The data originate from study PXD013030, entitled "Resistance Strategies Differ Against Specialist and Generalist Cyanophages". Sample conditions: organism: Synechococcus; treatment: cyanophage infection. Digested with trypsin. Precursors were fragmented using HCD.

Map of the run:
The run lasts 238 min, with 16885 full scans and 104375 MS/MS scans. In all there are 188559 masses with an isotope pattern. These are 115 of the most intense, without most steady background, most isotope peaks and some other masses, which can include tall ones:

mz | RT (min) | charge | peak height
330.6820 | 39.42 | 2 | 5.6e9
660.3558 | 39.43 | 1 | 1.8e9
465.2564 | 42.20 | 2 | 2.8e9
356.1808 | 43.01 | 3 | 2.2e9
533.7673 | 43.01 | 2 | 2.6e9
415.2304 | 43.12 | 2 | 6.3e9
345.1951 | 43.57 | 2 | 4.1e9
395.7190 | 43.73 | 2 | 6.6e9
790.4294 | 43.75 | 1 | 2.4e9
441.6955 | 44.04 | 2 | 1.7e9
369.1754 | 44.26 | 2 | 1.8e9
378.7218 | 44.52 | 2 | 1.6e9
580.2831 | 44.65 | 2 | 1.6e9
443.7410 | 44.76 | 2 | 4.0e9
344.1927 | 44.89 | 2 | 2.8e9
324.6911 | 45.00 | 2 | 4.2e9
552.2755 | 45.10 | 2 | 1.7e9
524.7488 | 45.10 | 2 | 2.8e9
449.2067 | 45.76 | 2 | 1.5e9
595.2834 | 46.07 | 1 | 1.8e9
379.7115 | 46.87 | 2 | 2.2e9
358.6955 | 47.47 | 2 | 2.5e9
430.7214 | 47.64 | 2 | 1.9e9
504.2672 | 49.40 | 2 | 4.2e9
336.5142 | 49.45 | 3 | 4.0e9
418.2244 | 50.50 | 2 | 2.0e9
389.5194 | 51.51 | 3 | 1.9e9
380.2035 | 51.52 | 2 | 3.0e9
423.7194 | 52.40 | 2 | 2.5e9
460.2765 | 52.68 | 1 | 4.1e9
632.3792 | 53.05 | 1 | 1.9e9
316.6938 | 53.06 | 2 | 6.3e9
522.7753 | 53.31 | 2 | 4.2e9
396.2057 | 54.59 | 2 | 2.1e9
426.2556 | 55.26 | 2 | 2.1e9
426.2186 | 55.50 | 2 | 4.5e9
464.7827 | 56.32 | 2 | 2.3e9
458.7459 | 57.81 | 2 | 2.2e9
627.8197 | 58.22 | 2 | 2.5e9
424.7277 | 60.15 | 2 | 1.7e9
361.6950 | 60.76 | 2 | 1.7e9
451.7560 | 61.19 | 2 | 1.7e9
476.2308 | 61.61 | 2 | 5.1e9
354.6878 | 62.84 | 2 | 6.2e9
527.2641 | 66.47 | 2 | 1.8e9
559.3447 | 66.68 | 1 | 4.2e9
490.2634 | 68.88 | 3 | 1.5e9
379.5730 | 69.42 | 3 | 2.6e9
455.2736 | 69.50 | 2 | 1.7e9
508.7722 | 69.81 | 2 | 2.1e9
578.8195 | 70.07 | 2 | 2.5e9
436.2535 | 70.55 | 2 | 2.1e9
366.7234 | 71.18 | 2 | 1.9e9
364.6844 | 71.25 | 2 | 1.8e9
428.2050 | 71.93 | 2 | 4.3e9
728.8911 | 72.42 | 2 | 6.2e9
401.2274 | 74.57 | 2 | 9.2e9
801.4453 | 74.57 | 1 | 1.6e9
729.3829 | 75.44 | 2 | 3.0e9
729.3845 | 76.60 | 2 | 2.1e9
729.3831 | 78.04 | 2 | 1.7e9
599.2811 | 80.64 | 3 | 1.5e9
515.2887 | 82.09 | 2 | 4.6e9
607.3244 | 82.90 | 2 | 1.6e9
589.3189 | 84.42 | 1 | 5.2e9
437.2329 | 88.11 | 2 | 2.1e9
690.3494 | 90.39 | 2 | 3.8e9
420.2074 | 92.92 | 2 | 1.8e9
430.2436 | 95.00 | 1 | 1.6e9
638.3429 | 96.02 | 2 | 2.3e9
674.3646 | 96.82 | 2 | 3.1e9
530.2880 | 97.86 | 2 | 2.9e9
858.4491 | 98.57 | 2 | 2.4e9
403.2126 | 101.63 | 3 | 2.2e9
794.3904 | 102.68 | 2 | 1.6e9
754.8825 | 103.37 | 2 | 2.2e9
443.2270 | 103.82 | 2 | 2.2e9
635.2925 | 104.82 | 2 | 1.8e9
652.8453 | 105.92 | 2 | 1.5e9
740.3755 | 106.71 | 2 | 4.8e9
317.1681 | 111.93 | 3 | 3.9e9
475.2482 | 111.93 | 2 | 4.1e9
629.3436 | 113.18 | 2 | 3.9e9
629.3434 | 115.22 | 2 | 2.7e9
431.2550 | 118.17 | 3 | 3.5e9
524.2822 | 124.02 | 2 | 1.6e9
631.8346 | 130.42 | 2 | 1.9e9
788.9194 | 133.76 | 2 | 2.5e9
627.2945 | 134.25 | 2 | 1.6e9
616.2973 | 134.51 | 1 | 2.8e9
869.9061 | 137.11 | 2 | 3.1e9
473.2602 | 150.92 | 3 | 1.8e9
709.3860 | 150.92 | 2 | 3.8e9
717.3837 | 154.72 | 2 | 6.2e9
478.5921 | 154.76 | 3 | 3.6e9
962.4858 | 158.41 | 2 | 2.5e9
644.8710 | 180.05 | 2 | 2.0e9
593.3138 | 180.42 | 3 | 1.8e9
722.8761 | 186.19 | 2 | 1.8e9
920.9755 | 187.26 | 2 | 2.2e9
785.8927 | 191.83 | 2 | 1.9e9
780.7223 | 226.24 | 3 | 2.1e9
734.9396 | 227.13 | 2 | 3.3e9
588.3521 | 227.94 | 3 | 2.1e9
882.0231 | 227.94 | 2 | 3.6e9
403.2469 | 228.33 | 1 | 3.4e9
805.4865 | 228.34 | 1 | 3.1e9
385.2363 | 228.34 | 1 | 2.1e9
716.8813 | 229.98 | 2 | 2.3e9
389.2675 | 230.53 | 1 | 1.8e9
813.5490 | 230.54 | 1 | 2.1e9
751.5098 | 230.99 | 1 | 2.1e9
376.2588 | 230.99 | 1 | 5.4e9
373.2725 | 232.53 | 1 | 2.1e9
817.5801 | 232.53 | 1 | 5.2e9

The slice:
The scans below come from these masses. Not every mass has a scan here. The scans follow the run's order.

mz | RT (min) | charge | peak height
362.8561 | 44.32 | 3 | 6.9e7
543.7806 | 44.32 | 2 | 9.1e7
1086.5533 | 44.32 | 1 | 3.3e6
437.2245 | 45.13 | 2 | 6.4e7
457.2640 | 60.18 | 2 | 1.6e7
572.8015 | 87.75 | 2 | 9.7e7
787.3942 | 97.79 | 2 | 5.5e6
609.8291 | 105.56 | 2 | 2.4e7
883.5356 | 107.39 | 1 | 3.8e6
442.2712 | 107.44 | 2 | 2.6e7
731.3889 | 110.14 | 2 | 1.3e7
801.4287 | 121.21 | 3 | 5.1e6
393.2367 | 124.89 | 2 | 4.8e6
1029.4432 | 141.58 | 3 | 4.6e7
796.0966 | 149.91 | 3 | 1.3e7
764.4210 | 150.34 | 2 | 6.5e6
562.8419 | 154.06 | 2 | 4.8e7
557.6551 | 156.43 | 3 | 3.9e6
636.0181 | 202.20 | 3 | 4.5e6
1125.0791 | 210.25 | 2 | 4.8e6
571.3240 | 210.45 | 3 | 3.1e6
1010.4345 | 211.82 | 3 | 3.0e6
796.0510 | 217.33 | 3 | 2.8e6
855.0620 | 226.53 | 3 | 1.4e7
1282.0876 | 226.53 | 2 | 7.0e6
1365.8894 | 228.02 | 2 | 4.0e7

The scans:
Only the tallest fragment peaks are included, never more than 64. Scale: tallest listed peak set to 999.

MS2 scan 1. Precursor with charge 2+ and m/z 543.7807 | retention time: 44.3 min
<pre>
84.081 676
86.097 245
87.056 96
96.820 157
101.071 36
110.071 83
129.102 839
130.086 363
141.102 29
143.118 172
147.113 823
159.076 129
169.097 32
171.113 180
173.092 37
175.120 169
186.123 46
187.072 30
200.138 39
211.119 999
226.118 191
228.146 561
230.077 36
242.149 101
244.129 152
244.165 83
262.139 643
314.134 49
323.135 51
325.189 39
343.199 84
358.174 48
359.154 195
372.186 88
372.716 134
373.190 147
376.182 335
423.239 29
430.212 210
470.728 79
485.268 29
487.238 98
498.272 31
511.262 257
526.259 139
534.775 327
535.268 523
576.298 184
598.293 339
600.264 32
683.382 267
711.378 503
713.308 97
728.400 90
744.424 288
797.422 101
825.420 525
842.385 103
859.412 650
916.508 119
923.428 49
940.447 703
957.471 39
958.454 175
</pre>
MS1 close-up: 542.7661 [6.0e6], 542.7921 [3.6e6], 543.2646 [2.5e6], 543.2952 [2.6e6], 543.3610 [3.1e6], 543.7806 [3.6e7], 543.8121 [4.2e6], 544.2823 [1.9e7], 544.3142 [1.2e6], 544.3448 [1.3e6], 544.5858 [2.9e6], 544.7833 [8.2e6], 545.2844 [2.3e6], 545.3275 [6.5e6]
Leading candidate: ARPGESLNDK (confident)
Assignments: 211.119 b2-NH3 | 129.102 y1-H2O | 147.113 y1 | 940.447 b9 | 84.081 immonium K-NH3 | 859.412 y8 | 262.139 y2 | 228.146 b2 | 825.420 b8 | 535.268 precursor-NH3^2 | 711.378 b7 | 130.086 y1-NH3 | 598.293 b6 | 376.182 y3 | 534.775 precursor-H2O^2 | 683.382 a7 | 511.262 b5 | 86.097 immonium L/I | 430.212 y8^2 | 359.154 y3-NH3 | 576.298 y5 | 244.129 y2-H2O | 159.076 int(GE-CO) | 842.385 y8-NH3 | 797.422 a8 | 87.056 immonium N | 470.728 b9^2 | 923.428 b9-NH3 | 358.174 y3-H2O | 230.077 int(ND) | 187.072 int(GE)

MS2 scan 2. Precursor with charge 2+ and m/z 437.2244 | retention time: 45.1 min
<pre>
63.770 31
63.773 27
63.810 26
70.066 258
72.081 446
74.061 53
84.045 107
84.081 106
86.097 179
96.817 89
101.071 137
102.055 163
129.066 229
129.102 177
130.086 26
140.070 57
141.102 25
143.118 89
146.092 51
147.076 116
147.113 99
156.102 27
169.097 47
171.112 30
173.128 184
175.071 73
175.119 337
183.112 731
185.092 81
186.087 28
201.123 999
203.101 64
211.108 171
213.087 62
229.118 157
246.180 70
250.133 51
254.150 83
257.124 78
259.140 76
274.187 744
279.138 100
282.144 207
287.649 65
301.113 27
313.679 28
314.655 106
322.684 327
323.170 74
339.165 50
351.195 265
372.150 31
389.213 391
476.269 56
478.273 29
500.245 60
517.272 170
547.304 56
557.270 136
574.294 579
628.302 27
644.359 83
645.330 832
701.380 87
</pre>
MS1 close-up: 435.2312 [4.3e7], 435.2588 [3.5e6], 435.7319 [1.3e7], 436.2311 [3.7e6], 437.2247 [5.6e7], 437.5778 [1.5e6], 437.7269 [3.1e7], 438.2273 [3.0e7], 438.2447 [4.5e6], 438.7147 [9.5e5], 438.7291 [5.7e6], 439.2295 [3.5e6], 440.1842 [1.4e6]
Leading candidate: EVAGQDVR (fairly confident)
Assignments: 201.123 a2 | 645.330 y6 | 274.187 y2 | 574.294 y5 | 72.081 immonium V | 389.213 y3 | 175.119 y1 | 129.066 int(AG) | 282.144 b3-H2O | 211.108 b2-H2O | 517.272 y4 | 102.055 a1 | 229.118 b2 | 101.071 immonium Q | 557.270 y5-NH3 | 84.045 immonium E-H2O | 314.655 y6-NH3^2 | 279.138 y5-NH3^2 | 143.118 int(VA-CO) | 257.124 int(AGQ) | 259.140 y4^2 | 323.170 y6^2 | 287.649 y5^2 | 500.245 y4-NH3 | 250.133 y4-H2O^2 | 339.165 b4-H2O | 372.150 int(AGQD) | 171.112 int(VA) | 186.087 int(GQ) | 628.302 y6-NH3 | 301.113 int(GQD)

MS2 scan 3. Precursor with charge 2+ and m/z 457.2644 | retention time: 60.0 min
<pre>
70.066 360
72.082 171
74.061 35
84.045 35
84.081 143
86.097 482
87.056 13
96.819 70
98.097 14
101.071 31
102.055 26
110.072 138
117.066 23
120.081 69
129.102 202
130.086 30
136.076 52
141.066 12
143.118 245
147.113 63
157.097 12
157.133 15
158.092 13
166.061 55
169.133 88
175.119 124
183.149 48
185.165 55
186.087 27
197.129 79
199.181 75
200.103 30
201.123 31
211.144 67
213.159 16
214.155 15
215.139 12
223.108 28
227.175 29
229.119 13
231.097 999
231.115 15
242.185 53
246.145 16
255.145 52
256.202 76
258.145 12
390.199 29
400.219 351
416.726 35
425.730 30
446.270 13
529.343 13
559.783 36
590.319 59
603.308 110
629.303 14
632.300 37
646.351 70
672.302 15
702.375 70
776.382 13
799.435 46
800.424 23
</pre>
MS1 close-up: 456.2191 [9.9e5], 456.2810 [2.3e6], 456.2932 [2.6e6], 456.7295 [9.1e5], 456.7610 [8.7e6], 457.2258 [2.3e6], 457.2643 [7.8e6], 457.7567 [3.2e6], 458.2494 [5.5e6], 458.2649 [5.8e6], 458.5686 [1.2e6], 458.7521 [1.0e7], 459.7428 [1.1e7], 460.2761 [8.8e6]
Leading candidate: IPVNVNEK as its M+1 isotope (confident)
Assignments: 86.097 immonium L/I | 70.066 immonium P | 400.219 y7^2 | 129.102 y1-H2O | 72.082 immonium V | 84.081 immonium K-NH3 | 603.308 y5 | 702.375 y6 | 211.144 b2 | 147.113 y1 | 183.149 a2 | 799.435 y7 | 84.045 immonium E-H2O | 130.086 y1-NH3 | 390.199 y3 | 102.055 immonium E | 87.056 immonium N | 258.145 y2-H2O

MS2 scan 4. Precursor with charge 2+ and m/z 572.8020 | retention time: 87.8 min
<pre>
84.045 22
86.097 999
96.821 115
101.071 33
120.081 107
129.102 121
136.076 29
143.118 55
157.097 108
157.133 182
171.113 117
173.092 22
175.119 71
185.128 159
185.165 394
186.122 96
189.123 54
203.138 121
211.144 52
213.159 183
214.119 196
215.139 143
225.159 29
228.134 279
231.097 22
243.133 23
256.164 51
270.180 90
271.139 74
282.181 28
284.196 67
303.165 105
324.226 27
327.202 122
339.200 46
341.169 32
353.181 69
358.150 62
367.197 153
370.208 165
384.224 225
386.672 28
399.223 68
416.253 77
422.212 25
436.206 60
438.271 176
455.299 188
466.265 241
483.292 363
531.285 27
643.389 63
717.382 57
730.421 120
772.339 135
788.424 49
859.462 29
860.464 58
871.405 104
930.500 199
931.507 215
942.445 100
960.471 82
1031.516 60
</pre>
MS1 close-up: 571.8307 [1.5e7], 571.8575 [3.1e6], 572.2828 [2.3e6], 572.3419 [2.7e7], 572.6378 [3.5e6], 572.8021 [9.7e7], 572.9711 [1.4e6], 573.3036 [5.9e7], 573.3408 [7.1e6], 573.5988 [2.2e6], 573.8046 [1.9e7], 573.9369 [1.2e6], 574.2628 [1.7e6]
Leading candidate: unidentified

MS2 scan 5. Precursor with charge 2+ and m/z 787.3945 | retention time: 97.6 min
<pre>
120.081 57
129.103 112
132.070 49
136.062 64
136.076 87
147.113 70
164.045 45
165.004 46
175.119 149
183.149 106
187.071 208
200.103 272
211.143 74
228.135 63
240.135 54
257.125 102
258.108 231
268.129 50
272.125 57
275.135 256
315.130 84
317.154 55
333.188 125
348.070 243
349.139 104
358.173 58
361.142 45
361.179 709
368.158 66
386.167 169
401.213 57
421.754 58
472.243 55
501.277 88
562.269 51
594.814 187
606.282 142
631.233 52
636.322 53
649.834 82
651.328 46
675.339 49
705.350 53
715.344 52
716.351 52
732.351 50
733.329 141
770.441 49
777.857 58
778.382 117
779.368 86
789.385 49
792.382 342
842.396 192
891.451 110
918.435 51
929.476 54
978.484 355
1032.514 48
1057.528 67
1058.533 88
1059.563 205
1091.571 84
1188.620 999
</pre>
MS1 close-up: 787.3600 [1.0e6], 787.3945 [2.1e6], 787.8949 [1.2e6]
Leading candidate: ADAQPISVSVSADGTR (confident)
Assignments: 1188.620 y12 | 978.484 y10 | 792.382 y8 | 200.103 int(AQ) | 258.108 b3 | 187.071 b2 | 594.814 y12^2 | 386.167 b4 | 175.119 y1 | 606.282 y6 | 333.188 y3 | 778.382 precursor-H2O^2 | 891.451 y9 | 183.149 int(PI-CO) | 315.130 int(DAQ) | 1091.571 y11 | 649.834 y13-H2O^2 | 211.143 int(PI) | 368.158 b4-H2O | 358.173 a4 | 705.350 y7

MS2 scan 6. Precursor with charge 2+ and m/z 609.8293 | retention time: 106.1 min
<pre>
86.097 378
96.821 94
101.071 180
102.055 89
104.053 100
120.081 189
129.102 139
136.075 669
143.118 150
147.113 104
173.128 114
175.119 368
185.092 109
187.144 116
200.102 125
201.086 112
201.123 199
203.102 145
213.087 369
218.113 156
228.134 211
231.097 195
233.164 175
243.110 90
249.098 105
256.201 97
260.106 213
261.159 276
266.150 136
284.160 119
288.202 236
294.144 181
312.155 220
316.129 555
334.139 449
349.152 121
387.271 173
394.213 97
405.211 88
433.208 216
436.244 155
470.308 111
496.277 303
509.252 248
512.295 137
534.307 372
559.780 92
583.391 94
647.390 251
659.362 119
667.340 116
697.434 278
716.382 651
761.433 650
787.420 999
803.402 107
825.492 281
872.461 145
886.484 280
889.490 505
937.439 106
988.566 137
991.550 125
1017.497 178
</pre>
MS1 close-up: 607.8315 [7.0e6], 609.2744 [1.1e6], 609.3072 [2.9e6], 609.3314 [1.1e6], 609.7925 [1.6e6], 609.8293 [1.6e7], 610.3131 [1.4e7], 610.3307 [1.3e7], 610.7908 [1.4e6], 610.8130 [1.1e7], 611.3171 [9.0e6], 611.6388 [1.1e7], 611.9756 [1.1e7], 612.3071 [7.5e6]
Leading candidate: ETVQNIM[Oxidation]VLR (confident)
Assignments: 761.433 y6 | 889.490 y7 | 86.097 immonium L/I | 534.307 y4 | 213.087 b2-H2O | 175.119 y1 | 825.492 y7-CH4SO | 697.434 y6-CH4SO | 647.390 y5 | 288.202 y2 | 312.155 b3-H2O | 231.097 b2 | 101.071 immonium Q | 387.271 y3 | 203.102 a2 | 872.461 y7-NH3 | 988.566 y8 | 667.340 b6-H2O | 470.308 y4-CH4SO | 104.053 immonium M | 583.391 y5-CH4SO | 102.055 a1

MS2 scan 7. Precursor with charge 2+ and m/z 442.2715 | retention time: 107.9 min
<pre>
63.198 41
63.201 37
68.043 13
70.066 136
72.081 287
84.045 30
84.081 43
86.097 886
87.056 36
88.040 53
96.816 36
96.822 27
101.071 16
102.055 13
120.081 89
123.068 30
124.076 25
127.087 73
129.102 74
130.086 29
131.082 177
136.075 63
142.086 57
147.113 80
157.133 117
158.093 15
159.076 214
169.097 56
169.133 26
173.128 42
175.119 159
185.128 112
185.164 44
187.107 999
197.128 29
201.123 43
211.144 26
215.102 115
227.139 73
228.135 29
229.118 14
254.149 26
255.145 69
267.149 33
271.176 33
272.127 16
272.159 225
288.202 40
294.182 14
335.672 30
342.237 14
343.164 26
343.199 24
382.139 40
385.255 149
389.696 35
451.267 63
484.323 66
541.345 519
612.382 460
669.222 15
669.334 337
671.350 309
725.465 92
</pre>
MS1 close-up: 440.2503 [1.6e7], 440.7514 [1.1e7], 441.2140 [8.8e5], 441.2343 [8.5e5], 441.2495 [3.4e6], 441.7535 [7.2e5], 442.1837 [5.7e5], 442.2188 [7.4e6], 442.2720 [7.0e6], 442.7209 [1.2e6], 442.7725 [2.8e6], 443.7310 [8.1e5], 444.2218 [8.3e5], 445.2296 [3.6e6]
Leading candidate: SALAGVLPR (confident)
Assignments: 86.097 immonium L/I | 541.345 y5 | 72.081 immonium V | 272.159 b3 | 159.076 b2 | 131.082 a2 | 175.119 y1 | 385.255 y3 | 70.066 immonium P | 157.133 int(AL-CO) | 185.128 int(AL) | 725.465 y7 | 255.145 y2-NH3 | 484.323 y4 | 271.176 y5^2 | 228.135 int(AGV) | 211.144 int(LP) | 254.149 b3-H2O | 343.199 b4 | 158.093 y1-NH3

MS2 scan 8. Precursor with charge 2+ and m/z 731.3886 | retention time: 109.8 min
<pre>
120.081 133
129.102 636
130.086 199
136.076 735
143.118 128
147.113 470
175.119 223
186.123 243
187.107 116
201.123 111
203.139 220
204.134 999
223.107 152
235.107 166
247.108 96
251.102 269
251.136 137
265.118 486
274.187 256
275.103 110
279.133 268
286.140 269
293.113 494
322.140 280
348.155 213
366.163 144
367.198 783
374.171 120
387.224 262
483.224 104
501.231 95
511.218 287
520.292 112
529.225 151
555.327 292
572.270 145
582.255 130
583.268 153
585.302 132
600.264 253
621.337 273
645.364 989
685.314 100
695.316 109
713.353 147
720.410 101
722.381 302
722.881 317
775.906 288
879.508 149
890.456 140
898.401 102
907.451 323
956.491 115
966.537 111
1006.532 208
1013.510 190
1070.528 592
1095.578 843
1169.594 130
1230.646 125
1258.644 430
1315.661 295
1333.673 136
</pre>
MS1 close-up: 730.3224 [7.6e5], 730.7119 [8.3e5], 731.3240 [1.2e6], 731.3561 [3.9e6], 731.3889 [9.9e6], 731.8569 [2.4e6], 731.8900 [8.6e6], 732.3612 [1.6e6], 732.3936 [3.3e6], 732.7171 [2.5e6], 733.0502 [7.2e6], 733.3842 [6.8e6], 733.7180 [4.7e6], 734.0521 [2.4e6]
Leading candidate: GDLLRPLNSEYGK (confident)
Assignments: 204.134 y2 | 645.364 y11^2 | 1095.578 b10 | 367.198 y3 | 136.076 immonium Y | 129.102 y1-H2O | 293.113 int(EY) | 265.118 int(EY-CO) | 147.113 y1 | 1258.644 b11 | 907.451 y8 | 722.881 precursor-NH3^2 | 722.381 precursor-H2O^2 | 1315.661 b12 | 555.327 b5 | 286.140 b3 | 186.123 y2-H2O | 130.086 y1-NH3 | 583.268 y5 | 879.508 b8 | 1230.646 a11 | 187.107 y2-NH3 | 966.537 b9 | 275.103 int(EY-H2O)

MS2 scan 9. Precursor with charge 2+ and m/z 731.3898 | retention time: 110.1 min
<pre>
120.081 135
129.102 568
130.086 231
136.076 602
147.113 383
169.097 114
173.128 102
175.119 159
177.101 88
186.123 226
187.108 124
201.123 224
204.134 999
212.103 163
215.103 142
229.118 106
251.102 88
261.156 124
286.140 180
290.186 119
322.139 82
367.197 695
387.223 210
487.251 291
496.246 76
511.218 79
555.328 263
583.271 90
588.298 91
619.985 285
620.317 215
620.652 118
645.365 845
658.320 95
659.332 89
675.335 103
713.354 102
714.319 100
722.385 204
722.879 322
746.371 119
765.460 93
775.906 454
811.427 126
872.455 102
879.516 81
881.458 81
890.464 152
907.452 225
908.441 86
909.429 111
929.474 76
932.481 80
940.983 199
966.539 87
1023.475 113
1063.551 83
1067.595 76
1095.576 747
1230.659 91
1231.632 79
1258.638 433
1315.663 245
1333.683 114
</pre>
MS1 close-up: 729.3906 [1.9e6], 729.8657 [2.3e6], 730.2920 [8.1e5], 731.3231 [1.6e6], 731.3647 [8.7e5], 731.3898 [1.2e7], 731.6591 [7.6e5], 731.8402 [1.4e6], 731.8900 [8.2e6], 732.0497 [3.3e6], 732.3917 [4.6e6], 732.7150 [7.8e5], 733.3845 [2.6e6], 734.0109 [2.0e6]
The same precursor as scan 8 and at about the same time. Shared peaks include scan 8's b11, b12, y1, y2, y3, y5, y8 and y11^2.
Leading candidate: GDLLRPLNSEYGK (confident)
Assignments: 204.134 y2 | 645.365 y11^2 | 1095.576 b10 | 367.197 y3 | 136.076 immonium Y | 129.102 y1-H2O | 1258.638 b11 | 147.113 y1 | 722.879 precursor-NH3^2 | 555.328 b5 | 1315.663 b12 | 130.086 y1-NH3 | 186.123 y2-H2O | 907.452 y8 | 201.123 int(DL-CO) | 722.385 precursor-H2O^2 | 286.140 b3 | 187.108 y2-NH3 | 229.118 int(DL) | 765.460 b7 | 583.271 y5 | 966.539 b9 | 1063.551 y9

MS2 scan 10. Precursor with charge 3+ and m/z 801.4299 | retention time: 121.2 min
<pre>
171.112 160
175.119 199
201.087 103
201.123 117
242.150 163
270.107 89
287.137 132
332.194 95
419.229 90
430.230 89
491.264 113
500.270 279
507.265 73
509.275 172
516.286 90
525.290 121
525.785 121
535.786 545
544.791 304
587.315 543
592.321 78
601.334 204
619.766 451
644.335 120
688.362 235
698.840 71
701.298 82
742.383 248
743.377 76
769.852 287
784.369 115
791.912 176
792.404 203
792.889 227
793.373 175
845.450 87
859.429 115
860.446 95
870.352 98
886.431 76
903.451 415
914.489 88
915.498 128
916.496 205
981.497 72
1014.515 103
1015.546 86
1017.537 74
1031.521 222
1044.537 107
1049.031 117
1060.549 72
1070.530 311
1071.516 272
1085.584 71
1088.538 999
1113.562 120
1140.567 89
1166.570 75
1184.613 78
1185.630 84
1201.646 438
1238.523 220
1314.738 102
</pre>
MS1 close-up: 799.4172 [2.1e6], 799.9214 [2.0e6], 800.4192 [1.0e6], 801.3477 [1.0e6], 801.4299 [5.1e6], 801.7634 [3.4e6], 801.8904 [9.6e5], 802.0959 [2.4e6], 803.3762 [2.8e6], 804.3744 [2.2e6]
Leading candidate: no reliable match

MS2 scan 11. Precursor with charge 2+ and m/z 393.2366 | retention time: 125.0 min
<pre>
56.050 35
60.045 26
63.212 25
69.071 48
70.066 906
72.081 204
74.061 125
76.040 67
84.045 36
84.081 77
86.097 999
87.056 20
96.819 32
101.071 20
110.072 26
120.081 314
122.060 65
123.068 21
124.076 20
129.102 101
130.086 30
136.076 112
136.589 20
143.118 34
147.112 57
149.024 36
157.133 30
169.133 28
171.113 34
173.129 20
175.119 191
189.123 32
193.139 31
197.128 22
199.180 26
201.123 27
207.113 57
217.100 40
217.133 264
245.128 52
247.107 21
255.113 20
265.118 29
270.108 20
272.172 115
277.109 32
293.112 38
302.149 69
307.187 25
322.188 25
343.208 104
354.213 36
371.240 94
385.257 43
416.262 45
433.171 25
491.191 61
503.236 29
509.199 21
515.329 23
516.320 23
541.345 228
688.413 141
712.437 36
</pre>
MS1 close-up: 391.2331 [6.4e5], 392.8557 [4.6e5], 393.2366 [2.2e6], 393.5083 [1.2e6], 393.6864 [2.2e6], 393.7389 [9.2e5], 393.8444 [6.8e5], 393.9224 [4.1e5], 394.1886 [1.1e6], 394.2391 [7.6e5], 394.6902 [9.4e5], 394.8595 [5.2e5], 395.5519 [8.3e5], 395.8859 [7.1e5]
Leading candidate: PFGLPVR (fairly confident)
Assignments: 86.097 immonium L/I | 70.066 immonium P | 120.081 immonium F | 217.133 a2 | 541.345 y5 | 72.081 immonium V | 175.119 y1 | 688.413 y6 | 371.240 y3 | 302.149 b3 | 245.128 b2 | 354.213 y3-NH3 | 143.118 int(GL-CO) | 171.113 int(GL) | 169.133 int(PV-CO) | 197.128 int(PV)

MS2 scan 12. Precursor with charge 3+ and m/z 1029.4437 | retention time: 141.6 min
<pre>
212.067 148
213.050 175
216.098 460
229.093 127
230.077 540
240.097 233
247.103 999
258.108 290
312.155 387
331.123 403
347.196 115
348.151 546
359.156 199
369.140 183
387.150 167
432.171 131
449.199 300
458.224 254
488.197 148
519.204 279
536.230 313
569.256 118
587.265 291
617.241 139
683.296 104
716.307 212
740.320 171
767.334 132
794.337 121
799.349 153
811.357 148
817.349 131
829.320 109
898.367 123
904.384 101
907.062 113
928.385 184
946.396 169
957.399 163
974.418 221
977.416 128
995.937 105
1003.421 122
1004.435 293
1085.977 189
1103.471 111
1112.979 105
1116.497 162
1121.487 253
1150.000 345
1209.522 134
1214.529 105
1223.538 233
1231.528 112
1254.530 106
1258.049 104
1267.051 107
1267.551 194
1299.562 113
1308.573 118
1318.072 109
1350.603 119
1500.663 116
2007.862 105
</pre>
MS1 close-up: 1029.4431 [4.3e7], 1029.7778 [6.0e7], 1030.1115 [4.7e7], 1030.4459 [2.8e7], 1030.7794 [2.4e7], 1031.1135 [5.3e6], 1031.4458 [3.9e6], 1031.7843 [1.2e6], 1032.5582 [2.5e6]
Leading candidate: VTEQEETEGLDIGEH[Carbamidomethyl]GMEAYAGFSTTNN (tentative); alternatively VTEQEETEGLDIGEHGM[Carbamidomethyl]EAYAGFSTTNN (doubtful); alternatively VTEQEETEGLDIGE[Carbamidomethyl]HGMEAYAGFSTTNN (doubtful)
Localization is not certain.
Assignments under the best match: 247.103 y2 | 348.151 y3 | 230.077 y2-NH3 | 216.098 int(TN) | 331.123 y3-NH3 | 312.155 b3-H2O | 536.230 y5 | 449.199 y4 | 587.265 b5 | 258.108 int(EQ) | 519.204 y5-NH3 | 458.224 b4 | 240.097 int(EQ-H2O) | 974.418 y9 | 716.307 b6 | 359.156 int(TEQ) | 1267.551 b23-H2O^2 M+1 | 369.140 int(EQE-H2O) | 740.320 y7 | 946.396 b8 | 387.150 int(EQE) | 957.399 y9-NH3 | 1116.497 b10 | 799.349 b7-H2O | 811.357 y8 | 488.197 int(TEQE) | 432.171 y4-NH3 | 817.349 b7 | 229.093 y2-H2O | 1003.421 b9 | 794.337 y8-NH3 | 569.256 b5-H2O | 1231.528 b11 | 1267.051 b23-H2O^2 | 683.296 y6

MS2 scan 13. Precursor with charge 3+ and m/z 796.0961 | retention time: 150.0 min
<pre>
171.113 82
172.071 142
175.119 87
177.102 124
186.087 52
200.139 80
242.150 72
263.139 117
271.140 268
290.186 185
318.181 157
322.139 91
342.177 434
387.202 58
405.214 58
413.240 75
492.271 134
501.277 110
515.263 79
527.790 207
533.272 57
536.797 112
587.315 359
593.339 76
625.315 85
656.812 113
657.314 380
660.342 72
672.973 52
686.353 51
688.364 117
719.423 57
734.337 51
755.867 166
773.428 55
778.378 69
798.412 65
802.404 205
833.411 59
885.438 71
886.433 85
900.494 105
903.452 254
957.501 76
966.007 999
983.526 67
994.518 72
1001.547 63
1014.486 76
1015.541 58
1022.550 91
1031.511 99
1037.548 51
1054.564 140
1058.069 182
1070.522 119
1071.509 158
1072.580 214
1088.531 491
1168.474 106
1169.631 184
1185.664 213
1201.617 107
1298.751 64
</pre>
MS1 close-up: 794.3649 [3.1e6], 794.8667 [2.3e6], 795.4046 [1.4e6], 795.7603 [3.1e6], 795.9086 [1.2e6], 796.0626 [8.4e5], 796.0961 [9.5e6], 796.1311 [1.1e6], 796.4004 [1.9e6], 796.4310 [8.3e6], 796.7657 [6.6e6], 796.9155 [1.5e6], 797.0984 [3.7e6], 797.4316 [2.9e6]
Leading candidate: AVAIMK[Carbamidomethyl]SAATALIGQTNTPASGGAK (tentative); alternatively AVAIM[Carbamidomethyl]KSAATALIGQTNTPASGGAK (doubtful)
Localization is not certain.
Assignments under the best match: 1088.531 y12 | 587.315 y7 | 903.452 y10 | 1072.580 b11 | 1185.664 b12 | 527.790 b11-H2O^2 | 802.404 y9 | 1071.509 y12-NH3 | 1054.564 b11-H2O | 492.271 b10-H2O^2 | 1070.522 y12-H2O | 688.364 y8 | 536.797 b11^2 | 501.277 b10^2 | 1201.617 y13 | 900.494 b9 | 1031.511 y11 | 886.433 y10-NH3 | 171.113 b2 | 200.139 y2-H2O | 593.339 b12^2 | 1014.486 y11-NH3 | 242.150 b3 | 885.438 y10-H2O | 983.526 b10-H2O | 1298.751 b13 | 1001.547 b10 | 186.087 int(GQ)

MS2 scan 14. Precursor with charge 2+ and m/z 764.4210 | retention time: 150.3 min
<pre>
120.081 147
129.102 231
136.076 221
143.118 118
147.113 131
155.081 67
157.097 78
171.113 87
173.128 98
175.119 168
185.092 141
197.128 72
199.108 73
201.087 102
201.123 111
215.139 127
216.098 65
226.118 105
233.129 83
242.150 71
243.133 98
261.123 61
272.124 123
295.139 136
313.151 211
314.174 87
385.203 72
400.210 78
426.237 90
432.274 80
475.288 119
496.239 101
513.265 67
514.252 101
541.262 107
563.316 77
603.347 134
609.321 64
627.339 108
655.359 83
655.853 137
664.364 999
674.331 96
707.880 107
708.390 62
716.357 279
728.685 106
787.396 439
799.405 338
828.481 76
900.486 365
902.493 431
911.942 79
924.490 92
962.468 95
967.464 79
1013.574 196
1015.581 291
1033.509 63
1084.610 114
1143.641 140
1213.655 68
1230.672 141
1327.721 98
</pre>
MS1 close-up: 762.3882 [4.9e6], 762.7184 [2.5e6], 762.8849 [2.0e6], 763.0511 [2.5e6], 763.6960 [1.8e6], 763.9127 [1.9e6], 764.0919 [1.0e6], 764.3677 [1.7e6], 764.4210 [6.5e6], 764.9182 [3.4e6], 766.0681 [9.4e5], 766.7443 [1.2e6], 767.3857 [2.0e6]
Leading candidate: LSPSQLDALQTNLK (confident)
Assignments: 664.364 y12^2 | 902.493 y8 | 1015.581 y9 | 129.102 y1-H2O | 313.151 int(PSQ) | 1230.672 y11 | 1143.641 y10 | 655.853 y12-NH3^2 | 295.139 int(PSQ-H2O) | 603.347 y5 | 147.113 y1 | 272.124 int(SPS) | 475.288 y4 | 201.123 b2 | 541.262 int(PSQLD) | 707.880 y13^2 | 496.239 b5-NH3 | 1327.721 y12 | 173.128 a2 | 426.237 int(PSQL) | 655.359 y12-H2O^2 | 563.316 y10-H2O^2 | 385.203 b4 | 513.265 b5 | 609.321 b6-NH3

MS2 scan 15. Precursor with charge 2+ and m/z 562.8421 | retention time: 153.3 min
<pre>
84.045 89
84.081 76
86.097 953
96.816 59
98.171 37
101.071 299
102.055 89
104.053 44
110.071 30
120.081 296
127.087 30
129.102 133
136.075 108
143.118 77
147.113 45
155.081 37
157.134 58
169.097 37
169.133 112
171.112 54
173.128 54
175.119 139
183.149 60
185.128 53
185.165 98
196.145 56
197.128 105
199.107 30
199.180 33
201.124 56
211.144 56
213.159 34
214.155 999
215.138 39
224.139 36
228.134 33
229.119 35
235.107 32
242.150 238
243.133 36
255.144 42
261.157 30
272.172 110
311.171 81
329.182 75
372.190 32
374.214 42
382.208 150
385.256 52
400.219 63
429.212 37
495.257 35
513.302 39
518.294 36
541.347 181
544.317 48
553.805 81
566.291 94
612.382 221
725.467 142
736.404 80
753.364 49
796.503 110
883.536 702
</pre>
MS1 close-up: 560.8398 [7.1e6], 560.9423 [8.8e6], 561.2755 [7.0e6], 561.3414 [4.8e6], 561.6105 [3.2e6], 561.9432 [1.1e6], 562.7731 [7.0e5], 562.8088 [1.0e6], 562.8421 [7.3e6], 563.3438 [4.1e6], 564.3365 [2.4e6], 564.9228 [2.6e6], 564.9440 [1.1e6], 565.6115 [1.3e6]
Compared with scan 7, this peptide measures about 241.14 Da heavier. Recurring here: that scan's y1, y3, y5 and y7. Moved by the same mass: that scan's b2 to 400.219 (b4 here), b3 to 513.302 (b5 here).
Leading candidate: [Carbamidomethyl]-AISALAGVLPR (leaning)
Assignments: 214.155 a2 | 86.097 immonium L/I | 883.536 y9 | 101.071 a1 | 242.150 b2 | 612.382 y6 | 541.347 y5 | 382.208 b4-H2O | 725.467 y7 | 175.119 y1 | 796.503 y8 | 272.172 y2 | 185.165 int(VL-CO) | 311.171 b3-H2O | 329.182 b3 | 400.219 b4 | 183.149 int(LP-CO) | 157.134 int(AL-CO) | 201.124 int(IS) | 211.144 int(LP) | 173.128 int(IS-CO) | 185.128 int(AL) | 385.256 y3 | 255.144 y2-NH3 | 513.302 b5 | 224.139 b2-H2O | 213.159 int(VL) | 228.134 int(AGV)

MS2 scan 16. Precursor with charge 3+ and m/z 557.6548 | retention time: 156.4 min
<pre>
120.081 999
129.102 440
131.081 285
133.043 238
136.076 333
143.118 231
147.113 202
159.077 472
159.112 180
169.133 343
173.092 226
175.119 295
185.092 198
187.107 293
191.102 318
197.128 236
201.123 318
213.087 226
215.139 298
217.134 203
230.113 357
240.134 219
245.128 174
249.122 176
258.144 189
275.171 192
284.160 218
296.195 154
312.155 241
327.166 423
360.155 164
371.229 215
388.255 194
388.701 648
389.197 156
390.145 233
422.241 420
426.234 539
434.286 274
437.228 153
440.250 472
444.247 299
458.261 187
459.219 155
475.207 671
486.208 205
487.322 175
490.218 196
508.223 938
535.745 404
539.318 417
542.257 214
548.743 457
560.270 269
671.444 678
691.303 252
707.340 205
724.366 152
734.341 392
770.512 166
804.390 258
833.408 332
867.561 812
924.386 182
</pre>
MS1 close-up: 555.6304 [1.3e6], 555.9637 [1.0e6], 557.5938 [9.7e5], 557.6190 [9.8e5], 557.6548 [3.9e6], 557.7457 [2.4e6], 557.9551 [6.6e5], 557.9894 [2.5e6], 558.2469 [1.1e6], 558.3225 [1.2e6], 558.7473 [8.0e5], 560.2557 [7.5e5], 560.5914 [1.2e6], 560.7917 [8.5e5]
Leading candidate: TGEQM[Oxidation]KIPVLAVIGAK (confident)
Assignments: 867.561 y9 | 671.444 y7 | 159.077 b2 | 129.102 y1-H2O | 201.123 y2-NH3 | 131.081 a2 | 434.286 y9^2 | 804.390 b7 | 691.303 b6 | 371.229 y4-NH3 | 147.113 y1 | 388.255 y4 | 275.171 y3 | 258.144 y3-NH3 | 487.322 y5 | 770.512 y8

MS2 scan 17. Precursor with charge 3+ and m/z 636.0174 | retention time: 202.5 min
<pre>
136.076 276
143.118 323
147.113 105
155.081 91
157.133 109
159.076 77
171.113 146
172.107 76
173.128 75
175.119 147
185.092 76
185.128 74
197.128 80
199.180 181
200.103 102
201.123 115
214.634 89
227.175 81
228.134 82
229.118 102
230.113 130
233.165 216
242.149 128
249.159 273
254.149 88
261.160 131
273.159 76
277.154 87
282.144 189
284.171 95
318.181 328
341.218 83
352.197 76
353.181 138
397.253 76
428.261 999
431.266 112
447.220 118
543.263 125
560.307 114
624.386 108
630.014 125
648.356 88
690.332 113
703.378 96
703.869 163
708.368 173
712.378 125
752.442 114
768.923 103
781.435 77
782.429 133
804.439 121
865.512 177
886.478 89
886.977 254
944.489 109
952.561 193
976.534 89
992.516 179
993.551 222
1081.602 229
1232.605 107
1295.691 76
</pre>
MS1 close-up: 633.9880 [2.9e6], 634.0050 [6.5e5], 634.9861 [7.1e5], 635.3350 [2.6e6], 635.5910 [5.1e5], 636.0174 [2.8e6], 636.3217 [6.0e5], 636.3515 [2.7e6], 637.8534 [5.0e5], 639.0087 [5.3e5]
Leading candidate: QAVALQDVESLQNLLHK (confident)
Assignments: 1081.602 y9 | 952.561 y8 | 282.144 b3-NH3 | 865.512 y7 | 708.368 b7-H2O | 703.869 y12-NH3^2 | 353.181 b4-NH3 | 242.149 int(AVA) | 630.014 precursor-H2O^3 | 712.378 y12^2 | 804.439 y14^2 | 752.442 y6 | 624.386 y5 | 147.113 y1 | 768.923 y13^2 | 200.103 b2 | 703.378 y12-H2O^2 | 284.171 y2 | 648.356 y11^2 | 341.218 int(NLL) | 1295.691 y11 | 352.197 b4-H2O | 172.107 a2 | 397.253 y3

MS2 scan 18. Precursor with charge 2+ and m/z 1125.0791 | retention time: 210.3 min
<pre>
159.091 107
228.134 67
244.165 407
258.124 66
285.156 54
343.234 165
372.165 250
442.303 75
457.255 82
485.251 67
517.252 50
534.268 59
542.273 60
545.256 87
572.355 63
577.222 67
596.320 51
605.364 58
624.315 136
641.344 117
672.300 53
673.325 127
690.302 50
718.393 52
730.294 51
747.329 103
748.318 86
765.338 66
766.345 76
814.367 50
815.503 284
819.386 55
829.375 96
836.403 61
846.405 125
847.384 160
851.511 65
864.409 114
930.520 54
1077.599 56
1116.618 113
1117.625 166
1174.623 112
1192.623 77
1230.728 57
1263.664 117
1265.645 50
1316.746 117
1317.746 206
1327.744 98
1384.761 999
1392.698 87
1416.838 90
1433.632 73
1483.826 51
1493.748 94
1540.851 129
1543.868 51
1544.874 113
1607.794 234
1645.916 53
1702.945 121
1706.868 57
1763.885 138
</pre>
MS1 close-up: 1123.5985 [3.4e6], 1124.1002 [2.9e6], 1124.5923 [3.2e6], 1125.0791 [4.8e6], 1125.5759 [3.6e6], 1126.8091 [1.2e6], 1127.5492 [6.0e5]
Leading candidate: WANLGVNTEADFDPLYVVPK as its M+1 isotope (fairly confident)
Assignments: 244.165 y2 | 815.503 y7 | 372.165 b3 | 1607.794 y14 | 343.234 y3 | 1763.885 y16 | 624.315 b6-NH3 | 1263.664 y11 | 641.344 b6 | 1174.623 y10-H2O | 159.091 immonium W | 1493.748 y13 | 1392.698 y12 | 457.255 a4 | 1192.623 y10 | 442.303 y4 | 1433.632 b13 | 485.251 b4 | 258.124 b2 | 542.273 b5 | 605.364 y5 | 1706.868 y15 | 1077.599 y9 | 930.520 y8 | 285.156 int(NLG)

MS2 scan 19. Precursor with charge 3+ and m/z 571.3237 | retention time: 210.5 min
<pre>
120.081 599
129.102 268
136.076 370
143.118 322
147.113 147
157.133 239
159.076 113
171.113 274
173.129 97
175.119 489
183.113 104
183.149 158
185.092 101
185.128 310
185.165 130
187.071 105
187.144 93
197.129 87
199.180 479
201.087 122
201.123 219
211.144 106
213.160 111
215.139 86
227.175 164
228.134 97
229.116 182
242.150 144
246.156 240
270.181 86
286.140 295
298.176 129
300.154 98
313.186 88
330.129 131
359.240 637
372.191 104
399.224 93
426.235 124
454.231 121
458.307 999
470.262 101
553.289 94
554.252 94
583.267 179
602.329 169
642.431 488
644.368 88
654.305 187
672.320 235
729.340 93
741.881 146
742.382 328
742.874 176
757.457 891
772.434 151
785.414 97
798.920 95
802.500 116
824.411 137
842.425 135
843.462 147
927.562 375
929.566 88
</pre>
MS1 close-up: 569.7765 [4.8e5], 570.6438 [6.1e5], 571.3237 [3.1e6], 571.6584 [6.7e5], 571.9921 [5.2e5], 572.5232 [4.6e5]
Leading candidate: LAEEASALGLDALVLAR (confident)
Assignments: 458.307 y4 | 757.457 y7 | 359.240 y3 | 175.119 y1 | 642.431 y6 | 927.562 y9 | 143.118 int(LG-CO) | 185.128 b2 | 286.140 int(GLD) | 171.113 int(LG) | 246.156 y2 | 157.133 a2 | 672.320 b7 | 201.123 int(LD-CO) | 654.305 b7-H2O | 229.116 int(LD) | 583.267 b6-H2O | 242.150 int(ALG) | 824.411 b9-H2O | 842.425 b9 | 330.129 int(AEE) | 185.165 int(LV-CO) | 201.087 int(AE) | 159.076 int(AS) | 213.160 int(LV) | 187.071 int(DA) | 300.154 int(LDA) | 399.224 int(LGLD)

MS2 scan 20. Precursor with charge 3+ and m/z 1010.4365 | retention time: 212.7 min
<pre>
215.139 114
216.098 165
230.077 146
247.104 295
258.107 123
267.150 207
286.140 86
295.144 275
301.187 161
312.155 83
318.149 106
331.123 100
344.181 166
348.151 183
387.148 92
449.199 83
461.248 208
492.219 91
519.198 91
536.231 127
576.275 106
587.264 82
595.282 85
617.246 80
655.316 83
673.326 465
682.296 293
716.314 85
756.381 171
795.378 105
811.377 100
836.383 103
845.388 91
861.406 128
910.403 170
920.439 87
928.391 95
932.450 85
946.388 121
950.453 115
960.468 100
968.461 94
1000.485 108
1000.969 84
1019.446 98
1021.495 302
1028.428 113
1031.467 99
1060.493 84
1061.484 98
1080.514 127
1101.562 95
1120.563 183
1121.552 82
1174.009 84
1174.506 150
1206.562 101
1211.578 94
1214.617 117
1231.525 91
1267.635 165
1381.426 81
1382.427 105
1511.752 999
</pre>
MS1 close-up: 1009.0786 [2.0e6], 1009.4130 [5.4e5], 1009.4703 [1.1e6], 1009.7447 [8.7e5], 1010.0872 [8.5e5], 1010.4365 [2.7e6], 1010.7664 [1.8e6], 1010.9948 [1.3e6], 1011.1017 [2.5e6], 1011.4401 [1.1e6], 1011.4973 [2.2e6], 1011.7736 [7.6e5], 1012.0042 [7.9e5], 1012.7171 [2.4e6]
Leading candidate: VTEQEETEGLDIGEHGMEAYAGFSTTNN (fairly confident)
Assignments: 247.104 y2 | 348.151 y3 | 1174.506 y11 | 230.077 y2-NH3 | 536.231 y5 | 946.388 b8 | 1028.428 b19^2 | 331.123 y3-NH3 | 1019.446 b19-H2O^2 | 928.391 b17^2 | 387.148 int(EQE) | 519.198 y5-NH3 | 1231.525 b11 | 286.140 int(GLD) | 716.314 b6 | 1174.009 b22^2 | 449.199 y4 | 312.155 b3-H2O | 587.264 b5

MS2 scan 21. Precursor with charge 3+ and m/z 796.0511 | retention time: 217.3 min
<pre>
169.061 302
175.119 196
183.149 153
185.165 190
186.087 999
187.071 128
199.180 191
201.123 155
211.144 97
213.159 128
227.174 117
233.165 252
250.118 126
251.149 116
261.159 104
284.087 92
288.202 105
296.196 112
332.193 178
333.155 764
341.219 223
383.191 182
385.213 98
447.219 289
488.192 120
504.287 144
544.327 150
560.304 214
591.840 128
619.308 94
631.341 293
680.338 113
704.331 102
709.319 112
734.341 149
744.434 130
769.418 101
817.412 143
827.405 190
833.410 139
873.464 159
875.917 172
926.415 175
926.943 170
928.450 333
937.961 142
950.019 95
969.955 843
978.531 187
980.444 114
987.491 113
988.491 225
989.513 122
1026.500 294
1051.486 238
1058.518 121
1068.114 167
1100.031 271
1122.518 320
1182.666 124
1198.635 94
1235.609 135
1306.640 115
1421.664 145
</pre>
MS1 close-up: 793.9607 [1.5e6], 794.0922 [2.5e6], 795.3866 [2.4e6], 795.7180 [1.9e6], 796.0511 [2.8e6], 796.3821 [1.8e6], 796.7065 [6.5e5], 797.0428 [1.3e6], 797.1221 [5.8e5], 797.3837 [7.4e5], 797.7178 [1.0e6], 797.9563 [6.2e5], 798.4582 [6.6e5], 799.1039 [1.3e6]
Leading candidate: unknown

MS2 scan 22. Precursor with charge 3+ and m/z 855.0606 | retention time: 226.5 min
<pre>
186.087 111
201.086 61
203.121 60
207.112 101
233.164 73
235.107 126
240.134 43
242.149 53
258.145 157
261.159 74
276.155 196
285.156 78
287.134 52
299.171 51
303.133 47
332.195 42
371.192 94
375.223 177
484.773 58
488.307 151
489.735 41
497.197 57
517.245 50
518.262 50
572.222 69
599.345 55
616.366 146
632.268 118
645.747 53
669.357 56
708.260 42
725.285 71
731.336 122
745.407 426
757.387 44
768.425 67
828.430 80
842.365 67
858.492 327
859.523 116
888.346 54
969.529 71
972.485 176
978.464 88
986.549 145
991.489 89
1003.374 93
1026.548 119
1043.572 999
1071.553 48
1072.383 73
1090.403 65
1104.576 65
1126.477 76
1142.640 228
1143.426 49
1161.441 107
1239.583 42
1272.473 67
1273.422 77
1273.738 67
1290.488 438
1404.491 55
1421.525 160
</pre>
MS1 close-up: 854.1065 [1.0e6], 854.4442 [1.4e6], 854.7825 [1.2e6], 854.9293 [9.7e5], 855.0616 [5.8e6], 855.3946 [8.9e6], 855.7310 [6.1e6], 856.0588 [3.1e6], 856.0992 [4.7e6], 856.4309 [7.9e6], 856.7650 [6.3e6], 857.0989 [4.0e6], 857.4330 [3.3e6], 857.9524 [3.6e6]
Leading candidate: YAFDGGNYDSAEMVGQLEQLVEK (confident)
Assignments: 1043.572 y9 | 1290.488 b12 | 745.407 y6 | 858.492 y7 | 1142.640 y10 | 276.155 y2 | 375.223 y3 | 1421.525 b13 | 258.145 y2-H2O | 488.307 y4 | 616.366 y5 | 986.549 y8 | 235.107 b2 | 1026.548 y9-NH3 | 186.087 int(GQ) | 1161.441 b11 | 207.112 a2 | 371.192 int(QLE) | 1003.374 b9 | 285.156 int(VGQ) | 969.529 y8-NH3 | 725.285 b7 | 1272.473 b12-H2O | 1090.403 b10 | 201.086 int(AE) | 484.773 y8-H2O^2 | 497.197 b4 | 1404.491 b13-NH3 | 599.345 y5-NH3 | 888.346 b8 | 242.149 int(QL) | 299.171 int(GQL) | 1143.426 b11-H2O | 708.260 b7-NH3

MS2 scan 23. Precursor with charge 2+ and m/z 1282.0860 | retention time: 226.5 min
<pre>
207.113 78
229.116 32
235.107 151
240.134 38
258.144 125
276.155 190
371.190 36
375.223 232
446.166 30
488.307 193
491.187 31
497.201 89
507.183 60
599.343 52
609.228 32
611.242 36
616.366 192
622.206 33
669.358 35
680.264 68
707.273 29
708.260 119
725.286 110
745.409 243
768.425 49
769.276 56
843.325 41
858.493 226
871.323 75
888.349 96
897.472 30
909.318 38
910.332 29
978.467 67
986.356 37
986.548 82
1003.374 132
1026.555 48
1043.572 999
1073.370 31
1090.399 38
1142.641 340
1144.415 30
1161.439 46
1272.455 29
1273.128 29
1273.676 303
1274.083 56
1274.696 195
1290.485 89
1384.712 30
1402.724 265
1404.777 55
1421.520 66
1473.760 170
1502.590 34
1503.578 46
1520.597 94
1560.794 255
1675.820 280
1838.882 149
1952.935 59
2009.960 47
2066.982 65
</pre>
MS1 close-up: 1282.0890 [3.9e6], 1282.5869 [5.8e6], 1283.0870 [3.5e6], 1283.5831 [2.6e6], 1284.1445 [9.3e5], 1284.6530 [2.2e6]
Same neutral mass as scan 22, in a different charge state and at about the same time. Recurring here: scan 22's y3, y4, y5, y6, y7, y8, y9 and y10.
Leading candidate: YAFDGGNYDSAEMVGQLEQLVEK (confident)
Assignments: 1043.572 y9 | 1142.641 y10 | 1273.676 y11 | 1675.820 y15 | 1402.724 y12 | 1560.794 y14 | 745.409 y6 | 375.223 y3 | 858.493 y7 | 488.307 y4 | 616.366 y5 | 276.155 y2 | 1473.760 y13 | 235.107 b2 | 1838.882 y16 | 1003.374 b9 | 258.144 y2-H2O | 708.260 b7-NH3 | 725.286 b7 | 888.349 b8 | 1520.597 b14 | 497.201 b4 | 1290.485 b12 | 986.548 y8 | 207.113 a2 | 871.323 b8-NH3 | 1421.520 b13 | 2066.982 y19 | 1952.935 y17 | 599.343 y5-NH3 | 1026.555 y9-NH3 | 2009.960 y18 | 1503.578 b14-NH3 | 1161.439 b11 | 1090.399 b10 | 986.356 b9-NH3 | 611.242 b6 | 371.190 int(QLE) | 1502.590 b14-H2O | 229.116 int(VE) | 1384.712 y12-H2O | 1144.415 b11-NH3 | 707.273 b7-H2O

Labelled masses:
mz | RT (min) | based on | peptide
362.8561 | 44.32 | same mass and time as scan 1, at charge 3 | ARPGESLNDK
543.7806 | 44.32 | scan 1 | ARPGESLNDK
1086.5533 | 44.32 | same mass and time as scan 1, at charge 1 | ARPGESLNDK
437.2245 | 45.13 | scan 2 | EVAGQDVR
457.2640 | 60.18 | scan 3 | IPVNVNEK as its M+1 isotope
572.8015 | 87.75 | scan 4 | not assigned
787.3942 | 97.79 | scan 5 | ADAQPISVSVSADGTR
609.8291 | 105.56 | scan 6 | ETVQNIM[Oxidation]VLR
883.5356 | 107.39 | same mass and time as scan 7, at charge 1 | SALAGVLPR
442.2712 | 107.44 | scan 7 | SALAGVLPR
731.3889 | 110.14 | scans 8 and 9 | GDLLRPLNSEYGK
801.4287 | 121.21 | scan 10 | not assigned
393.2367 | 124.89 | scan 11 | PFGLPVR
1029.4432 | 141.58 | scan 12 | VTEQEETEGLDIGEH[Carbamidomethyl]GMEAYAGFSTTNN (only a guess)
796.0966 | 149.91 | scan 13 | AVAIMK[Carbamidomethyl]SAATALIGQTNTPASGGAK (only a guess)
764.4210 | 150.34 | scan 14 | LSPSQLDALQTNLK
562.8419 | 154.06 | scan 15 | [Carbamidomethyl]-AISALAGVLPR (uncertain)
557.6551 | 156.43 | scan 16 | TGEQM[Oxidation]KIPVLAVIGAK
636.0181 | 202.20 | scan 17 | QAVALQDVESLQNLLHK
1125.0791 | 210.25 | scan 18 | WANLGVNTEADFDPLYVVPK as its M+1 isotope
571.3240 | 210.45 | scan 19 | LAEEASALGLDALVLAR
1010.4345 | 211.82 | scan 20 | VTEQEETEGLDIGEHGMEAYAGFSTTNN
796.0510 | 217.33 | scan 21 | not assigned
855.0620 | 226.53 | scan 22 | YAFDGGNYDSAEMVGQLEQLVEK
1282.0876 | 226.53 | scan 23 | YAFDGGNYDSAEMVGQLEQLVEK
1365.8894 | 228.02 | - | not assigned